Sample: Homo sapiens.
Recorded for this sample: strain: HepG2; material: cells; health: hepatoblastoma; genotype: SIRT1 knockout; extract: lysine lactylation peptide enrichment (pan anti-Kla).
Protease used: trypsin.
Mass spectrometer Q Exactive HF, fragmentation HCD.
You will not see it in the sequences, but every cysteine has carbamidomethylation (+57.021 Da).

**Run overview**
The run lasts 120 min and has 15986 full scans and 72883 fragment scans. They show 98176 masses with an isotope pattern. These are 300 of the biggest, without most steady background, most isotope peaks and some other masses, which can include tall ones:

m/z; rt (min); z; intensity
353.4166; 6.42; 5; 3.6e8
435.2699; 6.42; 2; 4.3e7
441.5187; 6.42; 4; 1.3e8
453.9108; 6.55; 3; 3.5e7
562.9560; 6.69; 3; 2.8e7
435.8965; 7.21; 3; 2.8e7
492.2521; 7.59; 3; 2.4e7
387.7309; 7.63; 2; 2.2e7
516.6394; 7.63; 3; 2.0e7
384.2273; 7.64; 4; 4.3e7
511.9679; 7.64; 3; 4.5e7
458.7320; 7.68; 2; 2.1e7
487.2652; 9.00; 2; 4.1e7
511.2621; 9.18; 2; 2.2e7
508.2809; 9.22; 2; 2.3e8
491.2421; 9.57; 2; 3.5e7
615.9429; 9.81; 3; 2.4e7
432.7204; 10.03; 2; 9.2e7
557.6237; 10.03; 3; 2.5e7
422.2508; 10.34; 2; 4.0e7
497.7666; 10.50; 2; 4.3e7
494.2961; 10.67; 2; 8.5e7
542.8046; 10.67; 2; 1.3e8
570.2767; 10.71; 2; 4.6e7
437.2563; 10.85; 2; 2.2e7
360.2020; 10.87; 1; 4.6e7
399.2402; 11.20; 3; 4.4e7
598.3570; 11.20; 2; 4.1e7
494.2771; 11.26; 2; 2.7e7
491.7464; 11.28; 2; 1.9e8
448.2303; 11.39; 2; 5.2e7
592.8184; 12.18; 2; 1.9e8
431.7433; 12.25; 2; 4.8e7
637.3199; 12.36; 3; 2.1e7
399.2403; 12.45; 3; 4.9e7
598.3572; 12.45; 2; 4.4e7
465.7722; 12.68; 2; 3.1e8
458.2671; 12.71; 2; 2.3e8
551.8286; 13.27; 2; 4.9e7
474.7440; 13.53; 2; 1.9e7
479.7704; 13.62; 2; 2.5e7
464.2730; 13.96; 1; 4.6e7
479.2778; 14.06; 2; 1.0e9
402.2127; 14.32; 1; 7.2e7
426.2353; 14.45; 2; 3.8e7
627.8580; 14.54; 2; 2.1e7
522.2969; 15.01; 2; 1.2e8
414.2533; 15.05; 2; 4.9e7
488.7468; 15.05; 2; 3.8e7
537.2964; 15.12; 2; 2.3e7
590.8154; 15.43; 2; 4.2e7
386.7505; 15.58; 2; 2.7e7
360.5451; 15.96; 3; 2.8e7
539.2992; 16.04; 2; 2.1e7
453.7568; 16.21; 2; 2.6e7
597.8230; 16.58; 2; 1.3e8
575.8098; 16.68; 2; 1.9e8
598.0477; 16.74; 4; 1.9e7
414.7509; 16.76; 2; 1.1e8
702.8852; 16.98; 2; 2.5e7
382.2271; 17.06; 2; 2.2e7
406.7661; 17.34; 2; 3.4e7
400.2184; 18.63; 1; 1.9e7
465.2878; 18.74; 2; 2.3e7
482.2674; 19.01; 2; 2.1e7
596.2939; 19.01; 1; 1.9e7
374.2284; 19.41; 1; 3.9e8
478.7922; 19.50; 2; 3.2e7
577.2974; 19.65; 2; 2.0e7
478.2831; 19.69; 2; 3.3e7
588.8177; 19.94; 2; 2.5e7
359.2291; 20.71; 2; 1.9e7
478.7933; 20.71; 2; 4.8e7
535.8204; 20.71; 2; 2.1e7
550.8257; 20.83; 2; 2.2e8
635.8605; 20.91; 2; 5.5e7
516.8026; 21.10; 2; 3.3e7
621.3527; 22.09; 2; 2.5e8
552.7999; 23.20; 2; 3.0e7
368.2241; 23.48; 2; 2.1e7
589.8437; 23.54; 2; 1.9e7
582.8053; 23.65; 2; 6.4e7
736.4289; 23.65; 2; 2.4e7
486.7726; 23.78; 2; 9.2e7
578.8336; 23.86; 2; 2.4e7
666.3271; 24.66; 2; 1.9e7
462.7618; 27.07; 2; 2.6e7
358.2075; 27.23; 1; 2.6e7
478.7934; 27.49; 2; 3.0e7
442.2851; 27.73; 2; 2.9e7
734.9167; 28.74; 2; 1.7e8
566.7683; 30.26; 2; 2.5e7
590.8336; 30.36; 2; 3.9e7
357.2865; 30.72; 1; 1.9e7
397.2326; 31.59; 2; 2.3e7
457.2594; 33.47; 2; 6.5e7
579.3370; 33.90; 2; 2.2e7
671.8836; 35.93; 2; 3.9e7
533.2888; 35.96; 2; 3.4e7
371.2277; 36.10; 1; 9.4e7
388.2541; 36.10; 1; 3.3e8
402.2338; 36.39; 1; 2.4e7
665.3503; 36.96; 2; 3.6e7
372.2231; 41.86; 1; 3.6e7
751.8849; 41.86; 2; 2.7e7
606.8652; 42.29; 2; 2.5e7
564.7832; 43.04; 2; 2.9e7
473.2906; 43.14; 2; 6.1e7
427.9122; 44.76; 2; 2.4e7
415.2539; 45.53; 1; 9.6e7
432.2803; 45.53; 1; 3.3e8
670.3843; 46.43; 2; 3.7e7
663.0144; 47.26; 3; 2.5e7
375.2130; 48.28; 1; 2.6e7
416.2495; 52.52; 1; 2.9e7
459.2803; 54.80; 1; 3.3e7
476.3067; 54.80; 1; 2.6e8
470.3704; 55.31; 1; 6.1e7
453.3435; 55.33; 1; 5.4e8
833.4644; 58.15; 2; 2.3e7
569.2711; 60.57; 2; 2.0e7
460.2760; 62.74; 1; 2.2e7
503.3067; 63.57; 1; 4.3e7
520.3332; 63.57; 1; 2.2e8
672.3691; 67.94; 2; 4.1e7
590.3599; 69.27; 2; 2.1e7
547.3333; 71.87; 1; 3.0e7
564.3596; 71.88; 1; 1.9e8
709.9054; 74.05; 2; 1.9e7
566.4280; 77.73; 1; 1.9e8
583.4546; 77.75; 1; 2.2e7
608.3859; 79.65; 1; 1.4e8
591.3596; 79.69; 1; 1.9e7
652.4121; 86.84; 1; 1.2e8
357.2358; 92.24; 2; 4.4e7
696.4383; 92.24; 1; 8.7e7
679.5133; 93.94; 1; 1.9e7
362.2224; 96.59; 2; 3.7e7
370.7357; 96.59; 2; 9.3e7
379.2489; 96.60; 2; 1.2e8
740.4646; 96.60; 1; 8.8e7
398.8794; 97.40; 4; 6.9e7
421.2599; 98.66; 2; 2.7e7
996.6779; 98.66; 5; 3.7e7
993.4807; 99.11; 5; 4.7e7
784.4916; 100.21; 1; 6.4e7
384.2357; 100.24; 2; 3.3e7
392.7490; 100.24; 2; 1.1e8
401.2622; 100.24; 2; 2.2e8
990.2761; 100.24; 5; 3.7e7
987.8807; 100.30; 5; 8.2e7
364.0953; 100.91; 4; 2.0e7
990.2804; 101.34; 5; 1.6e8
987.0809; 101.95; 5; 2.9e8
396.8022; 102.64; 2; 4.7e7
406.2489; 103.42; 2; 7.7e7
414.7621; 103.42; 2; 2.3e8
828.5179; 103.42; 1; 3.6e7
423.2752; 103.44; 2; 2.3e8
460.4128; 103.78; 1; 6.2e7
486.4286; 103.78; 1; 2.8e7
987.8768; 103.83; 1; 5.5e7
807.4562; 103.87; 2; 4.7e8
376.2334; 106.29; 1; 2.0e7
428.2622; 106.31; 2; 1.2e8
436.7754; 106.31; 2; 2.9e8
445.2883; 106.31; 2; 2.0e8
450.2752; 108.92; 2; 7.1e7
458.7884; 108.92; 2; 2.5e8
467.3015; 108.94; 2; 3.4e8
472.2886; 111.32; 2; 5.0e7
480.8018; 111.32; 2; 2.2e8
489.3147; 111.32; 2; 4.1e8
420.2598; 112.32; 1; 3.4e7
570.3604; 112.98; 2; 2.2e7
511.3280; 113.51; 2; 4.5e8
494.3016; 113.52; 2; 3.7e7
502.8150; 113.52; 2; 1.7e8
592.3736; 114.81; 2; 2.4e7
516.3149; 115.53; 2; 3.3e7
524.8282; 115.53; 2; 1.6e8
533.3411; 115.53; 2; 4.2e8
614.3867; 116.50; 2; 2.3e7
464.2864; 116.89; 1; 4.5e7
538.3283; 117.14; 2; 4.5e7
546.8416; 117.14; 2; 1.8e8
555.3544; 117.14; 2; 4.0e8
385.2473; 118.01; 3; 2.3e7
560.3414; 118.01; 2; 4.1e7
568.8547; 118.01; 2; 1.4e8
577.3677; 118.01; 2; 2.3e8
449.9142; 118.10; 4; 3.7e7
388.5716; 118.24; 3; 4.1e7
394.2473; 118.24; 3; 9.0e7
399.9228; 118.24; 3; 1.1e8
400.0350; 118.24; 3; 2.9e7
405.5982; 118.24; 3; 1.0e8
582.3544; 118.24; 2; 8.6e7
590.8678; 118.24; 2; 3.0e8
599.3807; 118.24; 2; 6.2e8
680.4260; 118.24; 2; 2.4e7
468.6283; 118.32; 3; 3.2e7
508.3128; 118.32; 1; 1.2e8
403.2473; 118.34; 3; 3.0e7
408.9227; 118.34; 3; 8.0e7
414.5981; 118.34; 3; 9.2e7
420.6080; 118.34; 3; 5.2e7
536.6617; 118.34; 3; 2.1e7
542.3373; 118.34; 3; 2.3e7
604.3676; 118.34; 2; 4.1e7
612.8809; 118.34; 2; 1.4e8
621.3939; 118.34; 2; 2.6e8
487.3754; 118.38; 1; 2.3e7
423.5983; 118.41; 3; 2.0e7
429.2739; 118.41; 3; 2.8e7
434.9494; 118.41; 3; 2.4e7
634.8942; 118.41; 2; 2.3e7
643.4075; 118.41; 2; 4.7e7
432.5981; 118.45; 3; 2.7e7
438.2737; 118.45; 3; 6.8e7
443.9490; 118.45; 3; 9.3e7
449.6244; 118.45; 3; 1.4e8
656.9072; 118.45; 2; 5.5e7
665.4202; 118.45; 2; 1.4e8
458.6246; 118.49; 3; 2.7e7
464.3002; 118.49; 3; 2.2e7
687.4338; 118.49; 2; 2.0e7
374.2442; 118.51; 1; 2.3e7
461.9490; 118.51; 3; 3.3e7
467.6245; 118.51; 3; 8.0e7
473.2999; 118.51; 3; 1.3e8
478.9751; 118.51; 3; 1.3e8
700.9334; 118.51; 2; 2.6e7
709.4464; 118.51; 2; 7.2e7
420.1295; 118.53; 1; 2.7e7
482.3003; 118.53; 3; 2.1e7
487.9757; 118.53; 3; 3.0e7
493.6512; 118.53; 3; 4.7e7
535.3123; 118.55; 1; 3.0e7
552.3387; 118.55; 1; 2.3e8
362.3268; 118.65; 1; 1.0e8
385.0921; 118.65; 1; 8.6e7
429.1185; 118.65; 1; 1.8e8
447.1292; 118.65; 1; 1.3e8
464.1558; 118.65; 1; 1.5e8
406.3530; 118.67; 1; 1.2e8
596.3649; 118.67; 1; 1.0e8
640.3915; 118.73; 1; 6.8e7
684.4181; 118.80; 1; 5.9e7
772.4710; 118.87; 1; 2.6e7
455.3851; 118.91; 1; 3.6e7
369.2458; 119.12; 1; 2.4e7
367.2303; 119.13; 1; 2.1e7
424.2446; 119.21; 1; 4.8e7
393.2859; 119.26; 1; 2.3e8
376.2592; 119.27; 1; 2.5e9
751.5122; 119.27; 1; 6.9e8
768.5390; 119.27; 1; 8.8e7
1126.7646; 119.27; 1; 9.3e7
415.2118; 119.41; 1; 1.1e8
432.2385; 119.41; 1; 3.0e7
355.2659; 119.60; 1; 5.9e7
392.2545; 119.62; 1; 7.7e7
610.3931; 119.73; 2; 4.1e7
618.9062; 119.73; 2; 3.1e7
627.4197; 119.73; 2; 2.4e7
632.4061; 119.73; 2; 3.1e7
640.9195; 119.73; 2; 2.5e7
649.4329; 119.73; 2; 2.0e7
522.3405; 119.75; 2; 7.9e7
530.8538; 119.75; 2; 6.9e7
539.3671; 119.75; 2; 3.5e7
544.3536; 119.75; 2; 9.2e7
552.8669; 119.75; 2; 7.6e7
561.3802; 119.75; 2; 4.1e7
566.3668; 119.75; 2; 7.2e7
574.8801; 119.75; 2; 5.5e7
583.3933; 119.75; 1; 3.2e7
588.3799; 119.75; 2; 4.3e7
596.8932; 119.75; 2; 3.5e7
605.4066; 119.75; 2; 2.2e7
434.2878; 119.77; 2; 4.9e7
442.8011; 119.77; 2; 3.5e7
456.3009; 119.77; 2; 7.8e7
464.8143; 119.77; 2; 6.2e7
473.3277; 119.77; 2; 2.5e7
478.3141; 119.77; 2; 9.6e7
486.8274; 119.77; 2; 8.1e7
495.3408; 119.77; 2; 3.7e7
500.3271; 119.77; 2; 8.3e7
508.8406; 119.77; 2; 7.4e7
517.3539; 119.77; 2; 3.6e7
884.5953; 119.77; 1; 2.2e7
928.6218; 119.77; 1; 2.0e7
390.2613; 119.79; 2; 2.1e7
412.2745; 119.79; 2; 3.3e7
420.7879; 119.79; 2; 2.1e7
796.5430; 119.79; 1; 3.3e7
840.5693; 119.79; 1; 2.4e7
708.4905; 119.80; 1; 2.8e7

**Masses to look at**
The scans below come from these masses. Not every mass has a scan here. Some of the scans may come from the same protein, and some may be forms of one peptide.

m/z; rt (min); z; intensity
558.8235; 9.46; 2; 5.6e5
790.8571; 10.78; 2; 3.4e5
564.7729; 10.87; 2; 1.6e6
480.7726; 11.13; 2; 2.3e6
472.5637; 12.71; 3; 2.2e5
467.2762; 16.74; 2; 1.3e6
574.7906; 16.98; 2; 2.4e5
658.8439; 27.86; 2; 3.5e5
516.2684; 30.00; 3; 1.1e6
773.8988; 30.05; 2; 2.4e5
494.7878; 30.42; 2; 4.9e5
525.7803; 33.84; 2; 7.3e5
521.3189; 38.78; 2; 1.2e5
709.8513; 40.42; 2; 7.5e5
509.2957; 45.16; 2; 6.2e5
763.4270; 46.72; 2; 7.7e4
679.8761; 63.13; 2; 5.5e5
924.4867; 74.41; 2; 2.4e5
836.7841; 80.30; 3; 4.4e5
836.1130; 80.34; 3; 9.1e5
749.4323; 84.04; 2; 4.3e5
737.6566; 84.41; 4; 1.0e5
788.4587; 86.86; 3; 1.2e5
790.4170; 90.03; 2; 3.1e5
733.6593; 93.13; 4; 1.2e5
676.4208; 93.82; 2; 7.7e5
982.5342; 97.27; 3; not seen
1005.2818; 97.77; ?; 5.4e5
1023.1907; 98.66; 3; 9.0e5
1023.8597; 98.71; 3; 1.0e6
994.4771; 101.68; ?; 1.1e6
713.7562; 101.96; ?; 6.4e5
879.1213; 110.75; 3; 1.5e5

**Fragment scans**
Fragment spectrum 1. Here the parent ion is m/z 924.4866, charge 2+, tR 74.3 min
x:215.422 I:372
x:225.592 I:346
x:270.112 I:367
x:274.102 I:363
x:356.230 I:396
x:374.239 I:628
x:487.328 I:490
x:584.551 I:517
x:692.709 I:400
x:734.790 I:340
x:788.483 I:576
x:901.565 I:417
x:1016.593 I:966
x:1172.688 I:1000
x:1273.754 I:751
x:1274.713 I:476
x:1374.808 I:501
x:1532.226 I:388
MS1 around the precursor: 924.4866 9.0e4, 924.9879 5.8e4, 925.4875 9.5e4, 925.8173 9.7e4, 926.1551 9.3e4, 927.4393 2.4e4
Call: EASGETTGVDITK[Lactyl]IQVK (prob. 0.75)
From: Zinc finger CCCH domain-containing protein 11A (ZC3H11A, O75152), if the peptide is right
Ion assignments: b3-H2O at 270.11, internal-SGE at 274.10, y3-H2O at 356.23, y3 at 374.24, y4 at 487.33, y6 at 788.48, y7 at 901.57, y8 at 1016.59, y10 at 1172.69, y11 at 1273.75, y12 at 1374.81

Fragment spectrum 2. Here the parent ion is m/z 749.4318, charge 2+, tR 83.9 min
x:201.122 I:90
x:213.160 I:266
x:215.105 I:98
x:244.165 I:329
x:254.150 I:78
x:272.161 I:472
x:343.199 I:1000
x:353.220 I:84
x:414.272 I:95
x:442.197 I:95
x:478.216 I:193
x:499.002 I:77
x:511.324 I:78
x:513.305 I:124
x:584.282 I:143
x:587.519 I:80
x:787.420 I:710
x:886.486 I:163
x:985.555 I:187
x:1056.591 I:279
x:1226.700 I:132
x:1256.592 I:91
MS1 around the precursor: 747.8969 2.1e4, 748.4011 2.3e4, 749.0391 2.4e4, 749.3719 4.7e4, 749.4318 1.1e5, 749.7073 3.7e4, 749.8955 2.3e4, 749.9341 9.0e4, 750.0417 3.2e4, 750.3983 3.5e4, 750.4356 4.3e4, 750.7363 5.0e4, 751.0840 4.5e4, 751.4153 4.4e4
Call: K[Lactyl]AAVAVVPLVSEDK (prob. 0.75)
From: Zinc finger CCCH domain-containing protein 11A (ZC3H11A, O75152), if the peptide is right
Ion assignments: internal-LV at 213.16, a2 at 244.17, b2-H2O at 254.15, b2 at 272.16, b3 at 343.20, y4 at 478.22, b5 at 513.31, y7 at 787.42, y8 at 886.49, y9 at 985.56, y10 at 1056.59, y12 at 1226.70

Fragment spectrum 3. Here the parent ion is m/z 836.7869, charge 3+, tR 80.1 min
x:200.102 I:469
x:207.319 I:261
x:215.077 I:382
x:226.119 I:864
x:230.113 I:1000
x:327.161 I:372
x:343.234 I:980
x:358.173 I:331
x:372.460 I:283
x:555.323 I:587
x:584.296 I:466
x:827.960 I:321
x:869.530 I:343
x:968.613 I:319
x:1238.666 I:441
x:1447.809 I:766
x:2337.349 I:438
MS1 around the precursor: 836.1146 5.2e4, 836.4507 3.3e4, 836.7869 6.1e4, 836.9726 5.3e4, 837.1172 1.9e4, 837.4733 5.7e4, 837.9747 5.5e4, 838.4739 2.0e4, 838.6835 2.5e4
Call: TQQAAQANITLQEQIEAIHK[Lactyl]AK selected as M+2 (prob. 0.40)
From: Splicing factor 3A subunit 1 (SF3A1, Q15459), if the peptide is right
Ion assignments: b2 at 230.11, b3 at 358.17, y4 at 555.32, y10 at 1238.67

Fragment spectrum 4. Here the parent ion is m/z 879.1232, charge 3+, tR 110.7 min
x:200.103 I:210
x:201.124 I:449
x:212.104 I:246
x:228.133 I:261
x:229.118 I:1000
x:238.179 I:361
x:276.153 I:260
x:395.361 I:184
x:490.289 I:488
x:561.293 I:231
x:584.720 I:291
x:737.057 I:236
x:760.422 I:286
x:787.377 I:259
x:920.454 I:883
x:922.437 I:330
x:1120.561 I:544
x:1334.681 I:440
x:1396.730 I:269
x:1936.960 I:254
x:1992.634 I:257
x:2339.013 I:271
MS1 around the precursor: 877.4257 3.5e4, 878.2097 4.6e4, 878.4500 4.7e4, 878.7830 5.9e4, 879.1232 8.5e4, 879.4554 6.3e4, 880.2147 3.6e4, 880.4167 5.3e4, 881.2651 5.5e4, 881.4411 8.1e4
Call: VEVETSGIGDSLLNVK[Lactyl]CAAQTLEK selected as M+2 (prob. 0.35); or VEVETSGIGDSLLN[Deamidated]VK[Lactyl]CAAQTLEK selected as M+1 (prob. 0.05)
The 1 Da shift has two readings: isotope or deamidation.
From: Zinc finger CCCH domain-containing protein 11A (ZC3H11A, O75152), if the peptide is right
Ion assignments, assuming the first: internal-AQ at 200.10, a2 at 201.12, internal-LN at 228.13, b2 at 229.12, y2 at 276.15, y4 at 490.29, y7 at 760.42, y8 at 920.45, y9 at 1120.56

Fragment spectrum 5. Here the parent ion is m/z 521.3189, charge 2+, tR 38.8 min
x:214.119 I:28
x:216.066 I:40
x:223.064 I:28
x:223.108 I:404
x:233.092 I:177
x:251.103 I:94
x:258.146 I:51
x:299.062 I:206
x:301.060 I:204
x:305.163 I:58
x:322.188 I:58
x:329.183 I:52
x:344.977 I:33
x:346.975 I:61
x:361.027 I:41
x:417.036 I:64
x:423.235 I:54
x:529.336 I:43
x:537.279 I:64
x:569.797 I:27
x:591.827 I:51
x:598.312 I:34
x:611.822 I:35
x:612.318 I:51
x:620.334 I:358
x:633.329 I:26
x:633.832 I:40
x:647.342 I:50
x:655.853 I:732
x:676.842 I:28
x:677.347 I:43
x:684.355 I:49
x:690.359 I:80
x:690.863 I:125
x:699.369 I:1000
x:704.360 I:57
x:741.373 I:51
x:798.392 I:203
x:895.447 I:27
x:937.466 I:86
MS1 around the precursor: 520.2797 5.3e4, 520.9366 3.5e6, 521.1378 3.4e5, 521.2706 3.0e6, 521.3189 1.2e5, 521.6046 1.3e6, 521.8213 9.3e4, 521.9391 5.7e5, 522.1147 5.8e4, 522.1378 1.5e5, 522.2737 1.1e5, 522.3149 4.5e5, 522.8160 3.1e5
Call: none found

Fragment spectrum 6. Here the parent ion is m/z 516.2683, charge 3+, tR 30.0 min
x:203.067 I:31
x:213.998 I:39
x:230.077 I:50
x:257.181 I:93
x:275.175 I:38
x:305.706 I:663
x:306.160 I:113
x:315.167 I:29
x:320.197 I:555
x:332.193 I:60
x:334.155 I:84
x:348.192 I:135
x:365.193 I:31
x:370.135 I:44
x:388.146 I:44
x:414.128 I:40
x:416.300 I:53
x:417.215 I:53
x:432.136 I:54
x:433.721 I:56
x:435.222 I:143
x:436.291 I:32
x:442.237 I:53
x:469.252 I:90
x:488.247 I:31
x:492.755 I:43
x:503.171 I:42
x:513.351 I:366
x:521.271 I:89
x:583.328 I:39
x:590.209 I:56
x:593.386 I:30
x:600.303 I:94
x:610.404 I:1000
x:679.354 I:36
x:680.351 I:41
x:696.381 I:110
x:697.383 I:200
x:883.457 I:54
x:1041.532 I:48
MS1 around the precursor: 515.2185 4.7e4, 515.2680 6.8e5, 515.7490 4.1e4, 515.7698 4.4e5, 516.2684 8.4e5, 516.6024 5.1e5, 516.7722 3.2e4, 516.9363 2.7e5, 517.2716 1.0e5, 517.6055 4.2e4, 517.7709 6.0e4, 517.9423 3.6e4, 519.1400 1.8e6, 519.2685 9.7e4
Call: K[Lactyl]FSAGGDSDPPLKR (prob. 0.75)
From: Zinc finger CCCH domain-containing protein 11A (ZC3H11A, O75152), if the peptide is right
Ion assignments: internal-DS at 203.07, internal-GGD at 230.08, y4++ at 257.18, y5++ at 305.71, a2 at 320.20, b2 at 348.19, y3 at 416.30, b3-H2O at 417.22, b3 at 435.22, internal-PPLK at 436.29, b4-H2O at 488.25, y9++ at 492.76, y4 at 513.35, y10++ at 521.27, y5-NH3 at 593.39, y12++ at 600.30, y5 at 610.40, y10 at 1041.53

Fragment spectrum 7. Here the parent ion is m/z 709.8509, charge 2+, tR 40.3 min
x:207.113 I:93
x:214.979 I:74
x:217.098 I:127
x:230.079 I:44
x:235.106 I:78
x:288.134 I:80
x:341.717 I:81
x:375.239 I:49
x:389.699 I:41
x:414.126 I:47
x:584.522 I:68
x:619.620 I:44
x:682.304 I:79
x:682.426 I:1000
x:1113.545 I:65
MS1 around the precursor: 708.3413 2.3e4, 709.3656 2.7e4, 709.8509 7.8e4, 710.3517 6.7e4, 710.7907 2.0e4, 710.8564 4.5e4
Call: FSAGGDSDPPLK[Lactyl]R (prob. 0.35)
From: Zinc finger CCCH domain-containing protein 11A (ZC3H11A, O75152), if the peptide is right
Ion assignments: a2 at 207.11, b2-H2O at 217.10, internal-GGD at 230.08, b2 at 235.11, b3-H2O at 288.13, y2 at 375.24, y5 at 682.43, y10 at 1113.55

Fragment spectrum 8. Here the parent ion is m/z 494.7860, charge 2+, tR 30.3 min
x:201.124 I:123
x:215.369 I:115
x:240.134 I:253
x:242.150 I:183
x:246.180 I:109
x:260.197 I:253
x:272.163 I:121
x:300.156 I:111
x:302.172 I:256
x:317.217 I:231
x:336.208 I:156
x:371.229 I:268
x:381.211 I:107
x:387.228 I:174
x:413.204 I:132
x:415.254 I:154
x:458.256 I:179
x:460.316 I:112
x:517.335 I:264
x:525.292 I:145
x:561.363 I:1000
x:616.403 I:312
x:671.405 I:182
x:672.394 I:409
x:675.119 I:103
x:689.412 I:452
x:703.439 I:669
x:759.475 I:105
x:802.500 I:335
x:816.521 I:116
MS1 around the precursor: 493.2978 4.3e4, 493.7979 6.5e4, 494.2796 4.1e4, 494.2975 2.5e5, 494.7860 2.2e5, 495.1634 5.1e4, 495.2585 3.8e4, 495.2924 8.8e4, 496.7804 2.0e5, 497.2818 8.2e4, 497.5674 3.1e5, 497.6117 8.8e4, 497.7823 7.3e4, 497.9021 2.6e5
Call: GELQTK[Lactyl]LK (prob. 0.90)
From: Zinc finger CCCH domain-containing protein 11A (ZC3H11A, O75152)
Ion assignments: internal-LQ at 242.15, y2 at 260.20, a3 at 272.16, b3 at 300.16, internal-TK[Lactyl] at 302.17, y5-H2O++ at 336.21, internal-TK[Lactyl]L at 415.25, y3 at 460.32, y4 at 561.36, y5-H2O at 671.41, y5-NH3 at 672.39, y5 at 689.41, y6 at 802.50

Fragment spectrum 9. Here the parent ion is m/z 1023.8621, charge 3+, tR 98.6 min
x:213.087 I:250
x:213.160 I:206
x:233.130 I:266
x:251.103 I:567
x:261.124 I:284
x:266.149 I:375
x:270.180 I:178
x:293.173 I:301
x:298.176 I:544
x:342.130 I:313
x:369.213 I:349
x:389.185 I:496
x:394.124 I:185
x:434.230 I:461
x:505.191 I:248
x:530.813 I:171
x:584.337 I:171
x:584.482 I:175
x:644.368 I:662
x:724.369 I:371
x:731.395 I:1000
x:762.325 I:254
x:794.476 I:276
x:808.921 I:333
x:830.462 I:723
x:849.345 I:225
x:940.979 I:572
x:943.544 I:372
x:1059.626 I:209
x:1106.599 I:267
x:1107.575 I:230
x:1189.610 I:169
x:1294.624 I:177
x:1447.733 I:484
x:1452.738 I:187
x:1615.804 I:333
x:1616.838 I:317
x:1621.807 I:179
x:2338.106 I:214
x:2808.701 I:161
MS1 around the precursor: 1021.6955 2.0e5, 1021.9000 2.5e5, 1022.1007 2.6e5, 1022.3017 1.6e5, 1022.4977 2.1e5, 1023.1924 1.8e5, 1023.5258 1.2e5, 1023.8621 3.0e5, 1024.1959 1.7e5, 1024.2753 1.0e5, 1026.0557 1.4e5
Call: DYDPK[Lactyl]ASKPLPPAPAPDEYLVSPITGEK selected as M+2 (prob. 0.35)
From: Splicing factor 3A subunit 1 (SF3A1, Q15459), if the peptide is right
Ion assignments: internal-DP at 213.09, internal-LV at 213.16, a2 at 251.10, internal-PPA at 266.15, internal-PK[Lactyl]-CO at 270.18, internal-PK[Lactyl] at 298.18, internal-PDE at 342.13, internal-PK[Lactyl]A at 369.21, b3 at 394.12, y4 at 434.23, internal-PDEY at 505.19, internal-PK[Lactyl]ASK at 584.34, y6 at 644.37, y13++ at 724.37, y7 at 731.40, b6 at 762.33, y8 at 830.46, y18++ at 940.98, y9 at 943.54, y10 at 1106.60, y13 at 1447.73, b13 at 1452.74, y15 at 1615.80

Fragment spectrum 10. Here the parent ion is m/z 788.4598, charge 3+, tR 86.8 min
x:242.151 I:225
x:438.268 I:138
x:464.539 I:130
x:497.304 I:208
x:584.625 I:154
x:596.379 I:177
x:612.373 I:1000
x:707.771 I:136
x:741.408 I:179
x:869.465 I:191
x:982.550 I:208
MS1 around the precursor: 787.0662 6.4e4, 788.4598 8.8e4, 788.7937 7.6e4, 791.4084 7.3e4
Call: AAVIAAVKPLSSSSVLQEPPAK[Lactyl]K (prob. 0.40)
From: Zinc finger CCCH domain-containing protein 11A (ZC3H11A, O75152), if the peptide is right
Ion assignments: b3 at 242.15, b6 at 497.30, b7 at 596.38, y5 at 612.37, y6 at 741.41, y7 at 869.47, y8 at 982.55

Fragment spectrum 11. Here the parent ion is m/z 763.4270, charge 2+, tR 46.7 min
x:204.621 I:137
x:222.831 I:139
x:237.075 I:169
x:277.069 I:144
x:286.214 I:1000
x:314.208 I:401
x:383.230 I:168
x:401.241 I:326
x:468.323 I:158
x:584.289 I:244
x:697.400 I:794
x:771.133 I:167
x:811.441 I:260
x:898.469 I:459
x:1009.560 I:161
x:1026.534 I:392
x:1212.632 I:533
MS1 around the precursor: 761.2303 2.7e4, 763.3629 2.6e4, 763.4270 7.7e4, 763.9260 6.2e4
Call: K[Lactyl]LSVQSNPSPQLR (prob. 0.90)
From: Zinc finger CCCH domain-containing protein 11A (ZC3H11A, O75152) (or a close relative)
Ion assignments: a2 at 286.21, b2 at 314.21, b3-H2O at 383.23, b3 at 401.24, y6 at 697.40, y7 at 811.44, y8 at 898.47, y9 at 1026.53, y11 at 1212.63

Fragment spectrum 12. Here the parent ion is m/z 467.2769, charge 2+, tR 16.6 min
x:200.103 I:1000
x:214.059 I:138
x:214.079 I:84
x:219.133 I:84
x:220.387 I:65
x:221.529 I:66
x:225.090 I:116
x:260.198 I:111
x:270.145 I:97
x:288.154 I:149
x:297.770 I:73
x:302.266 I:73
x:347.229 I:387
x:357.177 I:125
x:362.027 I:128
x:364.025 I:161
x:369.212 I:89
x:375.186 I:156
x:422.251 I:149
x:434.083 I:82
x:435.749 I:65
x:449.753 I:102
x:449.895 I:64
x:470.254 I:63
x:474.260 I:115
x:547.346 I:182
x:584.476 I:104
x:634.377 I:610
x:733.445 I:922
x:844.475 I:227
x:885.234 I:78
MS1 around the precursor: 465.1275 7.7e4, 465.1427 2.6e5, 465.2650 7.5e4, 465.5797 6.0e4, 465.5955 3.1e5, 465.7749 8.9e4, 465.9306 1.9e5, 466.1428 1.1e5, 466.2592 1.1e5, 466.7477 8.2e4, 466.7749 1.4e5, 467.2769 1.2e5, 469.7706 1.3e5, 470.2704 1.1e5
Call: AQVSK[Lactyl]SLK selected as M+1 (prob. 0.90)
From: Zinc finger CCCH domain-containing protein 11A (ZC3H11A, O75152) (or a close relative)
Ion assignments: b2 at 200.10, y2 at 260.20, internal-SK[Lactyl]-H2O at 270.15, internal-SK[Lactyl] at 288.15, y3 at 347.23, internal-SK[Lactyl]S-H2O at 357.18, internal-SK[Lactyl]S at 375.19, y7-H2O++ at 422.25, internal-VSK[Lactyl]S at 474.26, y4 at 547.35, y5 at 634.38, y6 at 733.45, y7-NH3 at 844.48

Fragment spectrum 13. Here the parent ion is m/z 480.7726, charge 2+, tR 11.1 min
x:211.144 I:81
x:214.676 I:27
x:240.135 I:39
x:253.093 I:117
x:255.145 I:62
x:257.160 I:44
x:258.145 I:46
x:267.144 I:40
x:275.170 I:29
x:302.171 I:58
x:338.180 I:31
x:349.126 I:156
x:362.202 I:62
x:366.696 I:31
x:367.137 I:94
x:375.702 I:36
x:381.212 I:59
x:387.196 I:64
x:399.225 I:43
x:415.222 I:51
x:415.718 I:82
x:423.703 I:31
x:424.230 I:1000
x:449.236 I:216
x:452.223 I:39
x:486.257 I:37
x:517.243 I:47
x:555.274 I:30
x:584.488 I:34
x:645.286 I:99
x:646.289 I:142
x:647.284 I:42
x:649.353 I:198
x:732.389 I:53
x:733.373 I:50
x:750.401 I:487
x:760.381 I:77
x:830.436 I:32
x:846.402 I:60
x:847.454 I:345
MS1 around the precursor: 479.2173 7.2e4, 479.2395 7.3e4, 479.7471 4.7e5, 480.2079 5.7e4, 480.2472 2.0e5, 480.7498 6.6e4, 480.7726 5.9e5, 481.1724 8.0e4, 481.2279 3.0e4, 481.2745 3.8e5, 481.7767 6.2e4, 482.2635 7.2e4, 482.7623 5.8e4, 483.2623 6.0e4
Call: LPTK[Lactyl]SSQK (prob. 0.75)
From: Zinc finger CCCH domain-containing protein 11A (ZC3H11A, O75152) (or a close relative), if the peptide is right
Ion assignments: b2 at 211.14, y2-H2O at 257.16, y2-NH3 at 258.15, y2 at 275.17, internal-TK[Lactyl] at 302.17, y3 at 362.20, y6-H2O++ at 366.70, y6++ at 375.70, internal-PTK[Lactyl]-H2O at 381.21, internal-PTK[Lactyl] at 399.23, y7-H2O++ at 415.22, y7-NH3++ at 415.72, y7++ at 424.23, y4 at 449.24, internal-PTK[Lactyl]S at 486.26, y5 at 649.35, y6-H2O at 732.39, y6-NH3 at 733.37, y6 at 750.40, y7 at 847.45

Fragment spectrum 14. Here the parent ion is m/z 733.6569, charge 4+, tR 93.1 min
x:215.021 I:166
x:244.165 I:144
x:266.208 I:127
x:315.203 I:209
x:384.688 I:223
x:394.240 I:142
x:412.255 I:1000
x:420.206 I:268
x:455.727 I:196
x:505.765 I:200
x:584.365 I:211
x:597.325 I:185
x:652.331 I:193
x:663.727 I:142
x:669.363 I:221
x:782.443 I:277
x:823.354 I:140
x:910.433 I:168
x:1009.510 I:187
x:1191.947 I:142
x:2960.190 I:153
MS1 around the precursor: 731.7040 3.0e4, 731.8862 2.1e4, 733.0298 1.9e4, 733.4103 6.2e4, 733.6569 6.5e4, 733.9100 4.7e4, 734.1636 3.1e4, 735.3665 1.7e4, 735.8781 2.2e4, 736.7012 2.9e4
Call: K[Lactyl]AVEMHAAVIAAVKPLSSSSVLQEPPAK selected as M+1 (prob. 0.40)
From: Zinc finger CCCH domain-containing protein 11A (ZC3H11A, O75152), if the peptide is right
Ion assignments: a2 at 244.17, y3 at 315.20, b6++ at 384.69, y4 at 412.26, b7++ at 420.21, b8++ at 455.73, b11++ at 597.33, y6-NH3 at 652.33, y6 at 669.36, y7 at 782.44, b8 at 910.43, b9 at 1009.51

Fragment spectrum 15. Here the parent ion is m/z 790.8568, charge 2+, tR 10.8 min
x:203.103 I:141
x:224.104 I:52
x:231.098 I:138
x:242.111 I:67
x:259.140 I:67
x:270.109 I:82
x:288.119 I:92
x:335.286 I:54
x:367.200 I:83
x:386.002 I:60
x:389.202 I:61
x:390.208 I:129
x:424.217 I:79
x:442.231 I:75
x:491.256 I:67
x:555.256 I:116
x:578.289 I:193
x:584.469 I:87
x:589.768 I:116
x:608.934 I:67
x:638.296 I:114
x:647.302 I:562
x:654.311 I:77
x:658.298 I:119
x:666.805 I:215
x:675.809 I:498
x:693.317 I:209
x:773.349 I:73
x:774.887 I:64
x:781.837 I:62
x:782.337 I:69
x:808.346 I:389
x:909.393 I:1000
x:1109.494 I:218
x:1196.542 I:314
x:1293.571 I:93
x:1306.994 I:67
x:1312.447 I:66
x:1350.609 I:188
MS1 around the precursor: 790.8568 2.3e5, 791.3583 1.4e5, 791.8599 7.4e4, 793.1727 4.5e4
Call: TEGPSK[Lactyl]TDDSTSGAR (prob. 0.75)
From: Zinc finger CCCH domain-containing protein 11A (ZC3H11A, O75152) (or a close relative), if the peptide is right
Ion assignments: a2 at 203.10, b2 at 231.10, b3-H2O at 270.11, b3 at 288.12, internal-SK[Lactyl]T at 389.20, y4 at 390.21, internal-GPSK[Lactyl] at 442.23, y5 at 491.26, y10++ at 555.26, y6 at 578.29, y11-H2O++ at 589.77, y12-H2O++ at 638.30, y12++ at 647.30, b6-H2O at 654.31, y13-H2O++ at 666.81, y13++ at 675.81, y7 at 693.32, parent-H2O++ at 781.84, parent-NH3++ at 782.34, y8 at 808.35, y9 at 909.39, y10 at 1109.49, y11 at 1196.54, y12 at 1293.57, y13 at 1350.61

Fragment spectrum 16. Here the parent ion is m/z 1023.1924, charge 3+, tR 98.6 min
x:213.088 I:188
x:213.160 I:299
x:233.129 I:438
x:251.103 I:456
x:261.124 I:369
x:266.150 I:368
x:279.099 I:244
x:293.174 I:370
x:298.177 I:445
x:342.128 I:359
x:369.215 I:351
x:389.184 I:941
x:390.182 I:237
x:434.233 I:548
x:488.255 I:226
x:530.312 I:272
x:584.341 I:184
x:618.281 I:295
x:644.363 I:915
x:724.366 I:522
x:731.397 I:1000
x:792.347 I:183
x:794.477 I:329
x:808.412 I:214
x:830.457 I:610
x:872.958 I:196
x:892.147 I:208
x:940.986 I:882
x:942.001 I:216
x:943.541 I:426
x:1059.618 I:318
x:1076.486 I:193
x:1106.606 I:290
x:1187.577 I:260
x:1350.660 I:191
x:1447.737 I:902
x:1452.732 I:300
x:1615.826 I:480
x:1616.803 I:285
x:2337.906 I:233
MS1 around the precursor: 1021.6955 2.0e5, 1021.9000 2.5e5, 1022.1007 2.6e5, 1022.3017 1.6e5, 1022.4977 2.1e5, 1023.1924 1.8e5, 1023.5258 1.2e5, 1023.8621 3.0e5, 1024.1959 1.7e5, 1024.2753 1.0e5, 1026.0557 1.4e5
Call: DYDPK[Lactyl]ASKPLPPAPAPDEYLVSPITGEK (prob. 0.25); or DYDPKASK[Lactyl]PLPPAPAPDEYLVSPITGEK (prob. 0.15)
Same sequence; the site is what is uncertain.
From: Splicing factor 3A subunit 1 (SF3A1, Q15459), if the peptide is right
Ion assignments, assuming the first: internal-DP at 213.09, internal-LV at 213.16, a2 at 251.10, internal-PPA at 266.15, b2 at 279.10, internal-PK[Lactyl] at 298.18, internal-PDE at 342.13, internal-PK[Lactyl]A at 369.22, y4 at 434.23, internal-PK[Lactyl]ASK at 584.34, y6 at 644.36, y13++ at 724.37, y7 at 731.40, y15++ at 808.41, y8 at 830.46, y25+++ at 892.15, y18++ at 940.99, y9 at 943.54, y10 at 1106.61, b10 at 1187.58, y12 at 1350.66, y13 at 1447.74, b13 at 1452.73, y15 at 1615.83

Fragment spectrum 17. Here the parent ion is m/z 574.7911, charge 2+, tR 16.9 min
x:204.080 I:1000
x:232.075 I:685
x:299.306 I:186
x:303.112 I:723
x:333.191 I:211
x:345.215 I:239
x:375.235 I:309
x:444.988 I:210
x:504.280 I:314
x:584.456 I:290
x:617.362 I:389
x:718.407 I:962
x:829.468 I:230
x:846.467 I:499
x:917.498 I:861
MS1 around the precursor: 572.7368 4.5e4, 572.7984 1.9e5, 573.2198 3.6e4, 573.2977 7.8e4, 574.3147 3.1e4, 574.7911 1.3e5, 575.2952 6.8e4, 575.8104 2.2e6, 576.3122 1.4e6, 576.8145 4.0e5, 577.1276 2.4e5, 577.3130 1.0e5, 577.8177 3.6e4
Call: CAAQTLEK[Lactyl]R (prob. 0.75)
From: Zinc finger CCCH domain-containing protein 11A (ZC3H11A, O75152), if the peptide is right
Ion assignments: a2 at 204.08, b2 at 232.08, b3 at 303.11, y2 at 375.24, y3 at 504.28, y4 at 617.36, y5 at 718.41, y6 at 846.47, y7 at 917.50

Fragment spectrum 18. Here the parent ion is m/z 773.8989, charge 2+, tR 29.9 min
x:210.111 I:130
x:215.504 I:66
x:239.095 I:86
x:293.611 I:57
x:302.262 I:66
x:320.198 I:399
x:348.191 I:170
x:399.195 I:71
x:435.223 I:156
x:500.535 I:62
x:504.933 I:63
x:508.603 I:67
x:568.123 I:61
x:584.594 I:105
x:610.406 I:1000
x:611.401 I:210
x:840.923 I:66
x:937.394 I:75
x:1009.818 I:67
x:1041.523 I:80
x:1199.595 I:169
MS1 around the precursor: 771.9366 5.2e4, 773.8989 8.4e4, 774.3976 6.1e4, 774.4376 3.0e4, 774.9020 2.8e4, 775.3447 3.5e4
Call: K[Lactyl]FSAGGDSDPPLKR (prob. 0.40)
From: Zinc finger CCCH domain-containing protein 11A (ZC3H11A, O75152), if the peptide is right
Ion assignments: a2 at 320.20, b2 at 348.19, b3 at 435.22, y5 at 610.41, b9 at 937.39, y10 at 1041.52, y12 at 1199.60

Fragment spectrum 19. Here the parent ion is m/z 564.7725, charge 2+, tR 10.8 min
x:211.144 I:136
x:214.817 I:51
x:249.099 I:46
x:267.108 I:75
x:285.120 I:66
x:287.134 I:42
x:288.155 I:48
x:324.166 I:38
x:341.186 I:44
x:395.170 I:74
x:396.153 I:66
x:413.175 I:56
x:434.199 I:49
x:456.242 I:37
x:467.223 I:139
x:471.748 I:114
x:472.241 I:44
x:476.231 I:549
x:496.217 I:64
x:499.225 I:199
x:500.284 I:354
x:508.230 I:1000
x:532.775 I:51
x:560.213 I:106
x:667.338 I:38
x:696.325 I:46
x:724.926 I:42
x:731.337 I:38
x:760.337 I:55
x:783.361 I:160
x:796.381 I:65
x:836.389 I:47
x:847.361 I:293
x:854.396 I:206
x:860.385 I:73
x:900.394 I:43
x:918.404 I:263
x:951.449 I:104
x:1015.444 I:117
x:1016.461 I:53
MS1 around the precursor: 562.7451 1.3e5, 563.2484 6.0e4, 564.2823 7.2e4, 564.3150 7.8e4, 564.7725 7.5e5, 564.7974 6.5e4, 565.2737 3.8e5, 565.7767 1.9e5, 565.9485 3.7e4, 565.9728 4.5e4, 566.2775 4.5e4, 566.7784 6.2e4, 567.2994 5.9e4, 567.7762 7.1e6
Call: IPASK[Lactyl]M[Oxidation]QEH (prob. 0.90)
From: Splicing factor 3A subunit 1 (SF3A1, Q15459)
Ion assignments: b2 at 211.14, y2-H2O at 267.11, y2 at 285.12, internal-SK[Lactyl] at 288.16, y3-H2O at 395.17, y3-NH3 at 396.15, y3 at 413.18, internal-PASK[Lactyl] at 456.24, y8-CH4SO++ at 476.23, y4-CH4SO at 496.22, y8-H2O++ at 499.23, y8++ at 508.23, parent-CH4SO++ at 532.78, y4 at 560.21, internal-PASK[Lactyl]M[Oxidation]Q at 731.34, y5 at 760.34, y6-CH4SO at 783.36, y6 at 847.36, y7-CH4SO at 854.40, y7-H2O at 900.39, y7 at 918.40, y8-CH4SO at 951.45, y8 at 1015.44

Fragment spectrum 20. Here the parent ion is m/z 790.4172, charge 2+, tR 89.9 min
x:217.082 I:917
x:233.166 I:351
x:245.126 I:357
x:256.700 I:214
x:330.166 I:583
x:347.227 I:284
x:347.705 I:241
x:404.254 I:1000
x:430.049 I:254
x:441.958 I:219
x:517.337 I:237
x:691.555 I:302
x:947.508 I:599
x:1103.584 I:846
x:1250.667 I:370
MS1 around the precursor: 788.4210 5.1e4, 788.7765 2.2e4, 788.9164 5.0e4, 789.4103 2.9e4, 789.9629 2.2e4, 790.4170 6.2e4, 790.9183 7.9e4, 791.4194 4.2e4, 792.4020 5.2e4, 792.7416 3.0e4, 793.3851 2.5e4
Call: TDIFGVEETAIGK[Lactyl]K (prob. 0.75)
From: Splicing factor 3A subunit 1 (SF3A1, Q15459), if the peptide is right
Ion assignments: b2 at 217.08, b3 at 330.17, y2 at 347.23, y3 at 404.25, y4 at 517.34, y8 at 947.51, y10 at 1103.58, y11 at 1250.67

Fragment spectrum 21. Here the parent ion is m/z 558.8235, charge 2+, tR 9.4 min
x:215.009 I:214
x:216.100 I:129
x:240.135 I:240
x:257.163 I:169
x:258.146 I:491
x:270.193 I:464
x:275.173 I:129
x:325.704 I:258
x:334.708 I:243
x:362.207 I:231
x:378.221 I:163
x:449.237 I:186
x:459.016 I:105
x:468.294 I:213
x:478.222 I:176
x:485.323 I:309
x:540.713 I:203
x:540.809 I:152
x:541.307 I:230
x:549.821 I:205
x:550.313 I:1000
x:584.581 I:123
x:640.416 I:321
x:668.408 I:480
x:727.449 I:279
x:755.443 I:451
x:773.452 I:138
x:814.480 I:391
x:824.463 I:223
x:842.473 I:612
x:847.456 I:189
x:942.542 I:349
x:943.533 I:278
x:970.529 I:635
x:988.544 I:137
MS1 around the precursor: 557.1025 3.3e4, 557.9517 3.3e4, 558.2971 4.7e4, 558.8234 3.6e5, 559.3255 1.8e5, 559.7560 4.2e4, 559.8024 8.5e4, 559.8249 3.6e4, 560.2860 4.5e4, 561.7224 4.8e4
Call: RLPTK[Lactyl]SSQK (prob. 0.75)
From: Zinc finger CCCH domain-containing protein 11A (ZC3H11A, O75152), if the peptide is right
Ion assignments: internal-SQ at 216.10, y2-H2O at 257.16, y2-NH3 at 258.15, b2 at 270.19, y2 at 275.17, b5-H2O++ at 325.70, b5++ at 334.71, y3 at 362.21, b6++ at 378.22, y4 at 449.24, b4 at 468.29, parent-H2O++ at 549.82, parent-NH3++ at 550.31, a5 at 640.42, b5 at 668.41, a6 at 727.45, b6 at 755.44, a7 at 814.48, b7-H2O at 824.46, b7 at 842.47, y7 at 847.46, y8-H2O at 942.54, b8 at 970.53

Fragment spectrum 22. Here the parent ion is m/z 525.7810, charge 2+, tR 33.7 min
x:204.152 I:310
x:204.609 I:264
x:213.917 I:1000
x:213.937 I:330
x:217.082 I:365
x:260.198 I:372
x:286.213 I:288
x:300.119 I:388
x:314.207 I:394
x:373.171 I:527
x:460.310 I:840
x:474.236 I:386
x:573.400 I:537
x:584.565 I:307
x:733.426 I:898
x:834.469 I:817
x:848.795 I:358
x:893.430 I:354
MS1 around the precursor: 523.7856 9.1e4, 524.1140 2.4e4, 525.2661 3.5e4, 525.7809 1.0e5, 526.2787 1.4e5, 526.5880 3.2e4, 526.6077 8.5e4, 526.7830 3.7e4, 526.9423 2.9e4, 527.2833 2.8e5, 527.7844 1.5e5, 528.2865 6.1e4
Call: DTTCIK[Lactyl]LK (prob. 0.90)
From: Zinc finger CCCH domain-containing protein 11A (ZC3H11A, O75152) (or a close relative)
Ion assignments: b2 at 217.08, y2 at 260.20, internal-IK[Lactyl]-CO at 286.21, b3-H2O at 300.12, internal-IK[Lactyl] at 314.21, y3 at 460.31, internal-CIK[Lactyl] at 474.24, y4 at 573.40, y5 at 733.43, y6 at 834.47

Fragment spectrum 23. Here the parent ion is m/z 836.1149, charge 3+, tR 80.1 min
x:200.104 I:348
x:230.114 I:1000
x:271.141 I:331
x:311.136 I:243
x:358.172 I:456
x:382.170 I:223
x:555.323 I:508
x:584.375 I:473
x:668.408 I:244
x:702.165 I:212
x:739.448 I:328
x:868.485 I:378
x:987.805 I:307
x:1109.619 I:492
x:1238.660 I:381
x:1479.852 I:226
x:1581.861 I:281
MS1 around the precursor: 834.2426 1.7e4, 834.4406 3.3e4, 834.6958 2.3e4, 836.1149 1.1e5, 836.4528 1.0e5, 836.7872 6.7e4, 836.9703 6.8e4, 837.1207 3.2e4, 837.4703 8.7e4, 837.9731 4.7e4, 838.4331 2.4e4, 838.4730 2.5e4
Call: TQQAAQANITLQEQIEAIHK[Lactyl]AK (prob. 0.35)
From: Splicing factor 3A subunit 1 (SF3A1, Q15459), if the peptide is right
Ion assignments: internal-QA at 200.10, b2 at 230.11, internal-QAA at 271.14, b3 at 358.17, y4 at 555.32, y5 at 668.41, y6 at 739.45, y7 at 868.49, y9 at 1109.62, y10 at 1238.66

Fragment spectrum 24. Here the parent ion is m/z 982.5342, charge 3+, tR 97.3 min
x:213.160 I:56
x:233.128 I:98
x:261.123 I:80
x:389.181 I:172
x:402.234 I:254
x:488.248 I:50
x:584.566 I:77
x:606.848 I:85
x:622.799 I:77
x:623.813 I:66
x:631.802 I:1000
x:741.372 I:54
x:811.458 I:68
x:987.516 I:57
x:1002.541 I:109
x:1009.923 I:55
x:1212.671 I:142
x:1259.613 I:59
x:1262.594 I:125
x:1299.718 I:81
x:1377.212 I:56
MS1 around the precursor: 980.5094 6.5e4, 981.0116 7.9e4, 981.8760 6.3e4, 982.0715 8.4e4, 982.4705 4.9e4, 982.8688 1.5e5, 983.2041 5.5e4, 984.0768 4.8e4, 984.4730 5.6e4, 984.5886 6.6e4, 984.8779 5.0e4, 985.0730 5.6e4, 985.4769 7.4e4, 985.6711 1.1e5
Call: ASKPLPPAPAPDEYLVSPITGEK[Lactyl]IPASK (prob. 0.35)
From: Splicing factor 3A subunit 1 (SF3A1, Q15459), if the peptide is right
Ion assignments: y4 at 402.23, y11++ at 606.85, y9 at 1002.54, y11 at 1212.67, y12 at 1299.72

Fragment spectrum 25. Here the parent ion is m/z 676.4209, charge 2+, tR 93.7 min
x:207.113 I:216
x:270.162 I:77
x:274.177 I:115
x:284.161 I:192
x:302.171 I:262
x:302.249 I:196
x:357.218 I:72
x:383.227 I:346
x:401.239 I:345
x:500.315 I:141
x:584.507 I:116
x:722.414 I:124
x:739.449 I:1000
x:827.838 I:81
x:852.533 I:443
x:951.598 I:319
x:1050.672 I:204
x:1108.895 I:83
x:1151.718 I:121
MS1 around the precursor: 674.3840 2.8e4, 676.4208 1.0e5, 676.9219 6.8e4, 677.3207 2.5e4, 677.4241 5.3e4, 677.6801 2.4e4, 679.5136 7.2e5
Call: K[Lactyl]TVVLPPIVASR (prob. 0.40)
From: Zinc finger CCCH domain-containing protein 11A (ZC3H11A, O75152), if the peptide is right
Ion assignments: a2 at 274.18, b2-H2O at 284.16, b2 at 302.17, b3-H2O at 383.23, b3 at 401.24, b4 at 500.32, y7-NH3 at 722.41, y7 at 739.45, y8 at 852.53, y9 at 951.60, y10 at 1050.67, y11 at 1151.72

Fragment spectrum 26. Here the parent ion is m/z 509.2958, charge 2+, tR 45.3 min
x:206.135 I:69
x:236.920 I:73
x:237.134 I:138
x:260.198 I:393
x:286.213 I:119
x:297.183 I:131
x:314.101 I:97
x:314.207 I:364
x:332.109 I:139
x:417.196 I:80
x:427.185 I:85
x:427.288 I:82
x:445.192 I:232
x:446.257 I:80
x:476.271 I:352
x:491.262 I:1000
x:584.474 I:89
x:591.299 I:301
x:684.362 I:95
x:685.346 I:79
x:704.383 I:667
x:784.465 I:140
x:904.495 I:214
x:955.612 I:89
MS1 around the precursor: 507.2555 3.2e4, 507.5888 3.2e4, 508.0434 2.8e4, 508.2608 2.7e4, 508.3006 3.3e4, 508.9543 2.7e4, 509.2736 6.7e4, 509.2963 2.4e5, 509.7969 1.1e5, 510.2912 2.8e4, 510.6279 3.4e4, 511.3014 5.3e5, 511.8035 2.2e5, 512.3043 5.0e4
Call: LK[Lactyl]IDSEIK (prob. 0.75)
From: Zinc finger CCCH domain-containing protein 11A (ZC3H11A, O75152), if the peptide is right
Ion assignments: y2 at 260.20, a2 at 286.21, b2-NH3 at 297.18, internal-DSE-H2O at 314.10, b2 at 314.21, internal-DSE at 332.11, b3 at 427.29, internal-IDSE at 445.19, y4 at 476.27, y5 at 591.30, y6 at 704.38, y7 at 904.50

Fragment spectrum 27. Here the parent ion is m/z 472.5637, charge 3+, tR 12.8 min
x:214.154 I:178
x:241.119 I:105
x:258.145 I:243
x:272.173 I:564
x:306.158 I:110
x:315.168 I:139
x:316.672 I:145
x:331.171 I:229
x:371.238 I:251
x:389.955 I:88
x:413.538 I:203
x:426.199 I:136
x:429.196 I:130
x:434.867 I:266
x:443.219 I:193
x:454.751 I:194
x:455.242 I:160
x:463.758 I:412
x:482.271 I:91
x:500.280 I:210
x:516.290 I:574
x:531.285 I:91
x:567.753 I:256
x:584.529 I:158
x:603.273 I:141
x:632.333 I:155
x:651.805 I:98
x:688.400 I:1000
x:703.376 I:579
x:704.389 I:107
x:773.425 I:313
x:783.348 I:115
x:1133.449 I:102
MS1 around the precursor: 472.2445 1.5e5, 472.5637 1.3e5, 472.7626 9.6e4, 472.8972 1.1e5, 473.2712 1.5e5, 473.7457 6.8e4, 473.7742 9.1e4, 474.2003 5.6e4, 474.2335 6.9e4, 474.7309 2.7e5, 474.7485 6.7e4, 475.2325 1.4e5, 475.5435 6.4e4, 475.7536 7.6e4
Call: IPASK[Lactyl]M[Oxidation]QEHMR (prob. 0.40)
From: Splicing factor 3A subunit 1 (SF3A1, Q15459), if the peptide is right
Ion assignments: y2 at 306.16, y10+++ at 434.87, y3 at 443.22, y8++ at 567.75, y9++ at 603.27, y10++ at 651.81

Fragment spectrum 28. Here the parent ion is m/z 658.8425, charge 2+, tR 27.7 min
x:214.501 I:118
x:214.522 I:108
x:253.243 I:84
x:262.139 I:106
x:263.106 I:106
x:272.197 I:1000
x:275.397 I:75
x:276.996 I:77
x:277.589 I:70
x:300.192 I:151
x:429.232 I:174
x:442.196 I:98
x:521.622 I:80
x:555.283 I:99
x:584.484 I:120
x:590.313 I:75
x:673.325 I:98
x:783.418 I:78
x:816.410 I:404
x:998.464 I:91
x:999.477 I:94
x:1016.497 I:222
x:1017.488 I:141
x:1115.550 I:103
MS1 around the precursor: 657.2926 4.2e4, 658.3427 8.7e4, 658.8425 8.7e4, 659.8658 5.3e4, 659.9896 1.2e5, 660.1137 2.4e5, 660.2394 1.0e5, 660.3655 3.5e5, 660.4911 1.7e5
Call: K[Lactyl]VEAPETNIDK selected as M+1 (prob. 0.90)
From: Zinc finger CCCH domain-containing protein 11A (ZC3H11A, O75152)
Ion assignments: y2 at 262.14, a2 at 272.20, b2 at 300.19, b3 at 429.23, y5 at 590.31, y7 at 816.41, y9-H2O at 998.46, y9-NH3 at 999.48, y9 at 1016.50, y10 at 1115.55

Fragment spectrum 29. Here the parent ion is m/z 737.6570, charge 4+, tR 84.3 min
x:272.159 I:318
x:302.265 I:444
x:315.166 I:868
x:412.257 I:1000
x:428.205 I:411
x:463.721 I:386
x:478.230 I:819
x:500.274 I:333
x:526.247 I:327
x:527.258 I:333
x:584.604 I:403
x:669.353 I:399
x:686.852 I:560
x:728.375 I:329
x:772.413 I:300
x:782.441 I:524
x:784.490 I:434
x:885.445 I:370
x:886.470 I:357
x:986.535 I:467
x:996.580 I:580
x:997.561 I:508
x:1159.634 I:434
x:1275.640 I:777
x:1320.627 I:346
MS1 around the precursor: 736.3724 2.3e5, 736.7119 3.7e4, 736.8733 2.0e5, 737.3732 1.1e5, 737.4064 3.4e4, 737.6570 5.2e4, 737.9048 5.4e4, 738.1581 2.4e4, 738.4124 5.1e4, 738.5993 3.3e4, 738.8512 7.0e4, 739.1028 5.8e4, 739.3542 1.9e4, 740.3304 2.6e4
Call: K[Lactyl]AVEM[Oxidation]HAAVIAAVKPLSSSSVLQEPPAK selected as M+1 (prob. 0.40)
From: Zinc finger CCCH domain-containing protein 11A (ZC3H11A, O75152), if the peptide is right
Ion assignments: b2 at 272.16, y4 at 412.26, b7++ at 428.21, b8++ at 463.72, b4 at 500.27, y6 at 669.35, y7 at 782.44

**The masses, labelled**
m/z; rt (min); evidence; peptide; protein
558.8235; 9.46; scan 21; RLPTK[Lactyl]SSQK (uncertain); ZC3H11A, if the peptide is right
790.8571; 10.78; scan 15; TEGPSK[Lactyl]TDDSTSGAR (uncertain); ZC3H11A (or a close relative), if the peptide is right
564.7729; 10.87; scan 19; IPASK[Lactyl]M[Oxidation]QEH; SF3A1
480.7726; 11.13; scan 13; LPTK[Lactyl]SSQK (uncertain); ZC3H11A (or a close relative), if the peptide is right
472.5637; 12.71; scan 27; IPASK[Lactyl]M[Oxidation]QEHMR (only a guess); SF3A1, if the peptide is right
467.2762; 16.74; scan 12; AQVSK[Lactyl]SLK selected as M+1; ZC3H11A (or a close relative)
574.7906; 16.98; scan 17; CAAQTLEK[Lactyl]R (uncertain); ZC3H11A, if the peptide is right
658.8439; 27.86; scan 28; K[Lactyl]VEAPETNIDK selected as M+1; ZC3H11A
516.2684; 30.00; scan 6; K[Lactyl]FSAGGDSDPPLKR (uncertain); ZC3H11A, if the peptide is right
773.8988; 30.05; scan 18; K[Lactyl]FSAGGDSDPPLKR (only a guess); ZC3H11A, if the peptide is right
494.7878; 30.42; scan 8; GELQTK[Lactyl]LK; ZC3H11A
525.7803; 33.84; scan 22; DTTCIK[Lactyl]LK; ZC3H11A (or a close relative)
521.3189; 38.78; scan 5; not assigned; -
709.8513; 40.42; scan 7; FSAGGDSDPPLK[Lactyl]R (only a guess); ZC3H11A, if the peptide is right
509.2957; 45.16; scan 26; LK[Lactyl]IDSEIK (uncertain); ZC3H11A, if the peptide is right
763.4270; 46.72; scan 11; K[Lactyl]LSVQSNPSPQLR; ZC3H11A (or a close relative)
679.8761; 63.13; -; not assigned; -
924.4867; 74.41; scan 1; EASGETTGVDITK[Lactyl]IQVK (uncertain); ZC3H11A, if the peptide is right
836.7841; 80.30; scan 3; TQQAAQANITLQEQIEAIHK[Lactyl]AK selected as M+2 (only a guess); SF3A1, if the peptide is right
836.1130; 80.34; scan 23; TQQAAQANITLQEQIEAIHK[Lactyl]AK (only a guess); SF3A1, if the peptide is right
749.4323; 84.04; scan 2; K[Lactyl]AAVAVVPLVSEDK (uncertain); ZC3H11A, if the peptide is right
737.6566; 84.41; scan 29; K[Lactyl]AVEM[Oxidation]HAAVIAAVKPLSSSSVLQEPPAK selected as M+1 (only a guess); ZC3H11A, if the peptide is right
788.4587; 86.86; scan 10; AAVIAAVKPLSSSSVLQEPPAK[Lactyl]K (only a guess); ZC3H11A, if the peptide is right
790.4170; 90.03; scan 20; TDIFGVEETAIGK[Lactyl]K (uncertain); SF3A1, if the peptide is right
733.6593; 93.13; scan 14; K[Lactyl]AVEMHAAVIAAVKPLSSSSVLQEPPAK selected as M+1 (only a guess); ZC3H11A, if the peptide is right
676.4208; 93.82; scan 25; K[Lactyl]TVVLPPIVASR (only a guess); ZC3H11A, if the peptide is right
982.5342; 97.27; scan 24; ASKPLPPAPAPDEYLVSPITGEK[Lactyl]IPASK (only a guess); SF3A1, if the peptide is right
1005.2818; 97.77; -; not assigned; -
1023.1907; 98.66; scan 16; DYDPK[Lactyl]ASKPLPPAPAPDEYLVSPITGEK (only a guess); SF3A1, if the peptide is right
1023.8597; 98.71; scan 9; DYDPK[Lactyl]ASKPLPPAPAPDEYLVSPITGEK selected as M+2 (only a guess); SF3A1, if the peptide is right
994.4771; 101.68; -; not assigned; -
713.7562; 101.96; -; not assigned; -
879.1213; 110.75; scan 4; VEVETSGIGDSLLNVK[Lactyl]CAAQTLEK selected as M+2 (only a guess); ZC3H11A, if the peptide is right

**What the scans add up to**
- Scans 8, 11, 12, 22 and 28: 5 peptides of Zinc finger CCCH domain-containing protein 11A (ZC3H11A, O75152). These scans cover residues 124-136, 310-320, 325-332, 374-381 and 428-435 of its 810 residues. 3 of the peptides could also come from a close relative. Scans 1, 2, 4, 6, 7, 10, 13, 14, 15, 17, 18, 21, 25, 26 and 29 may belong here too.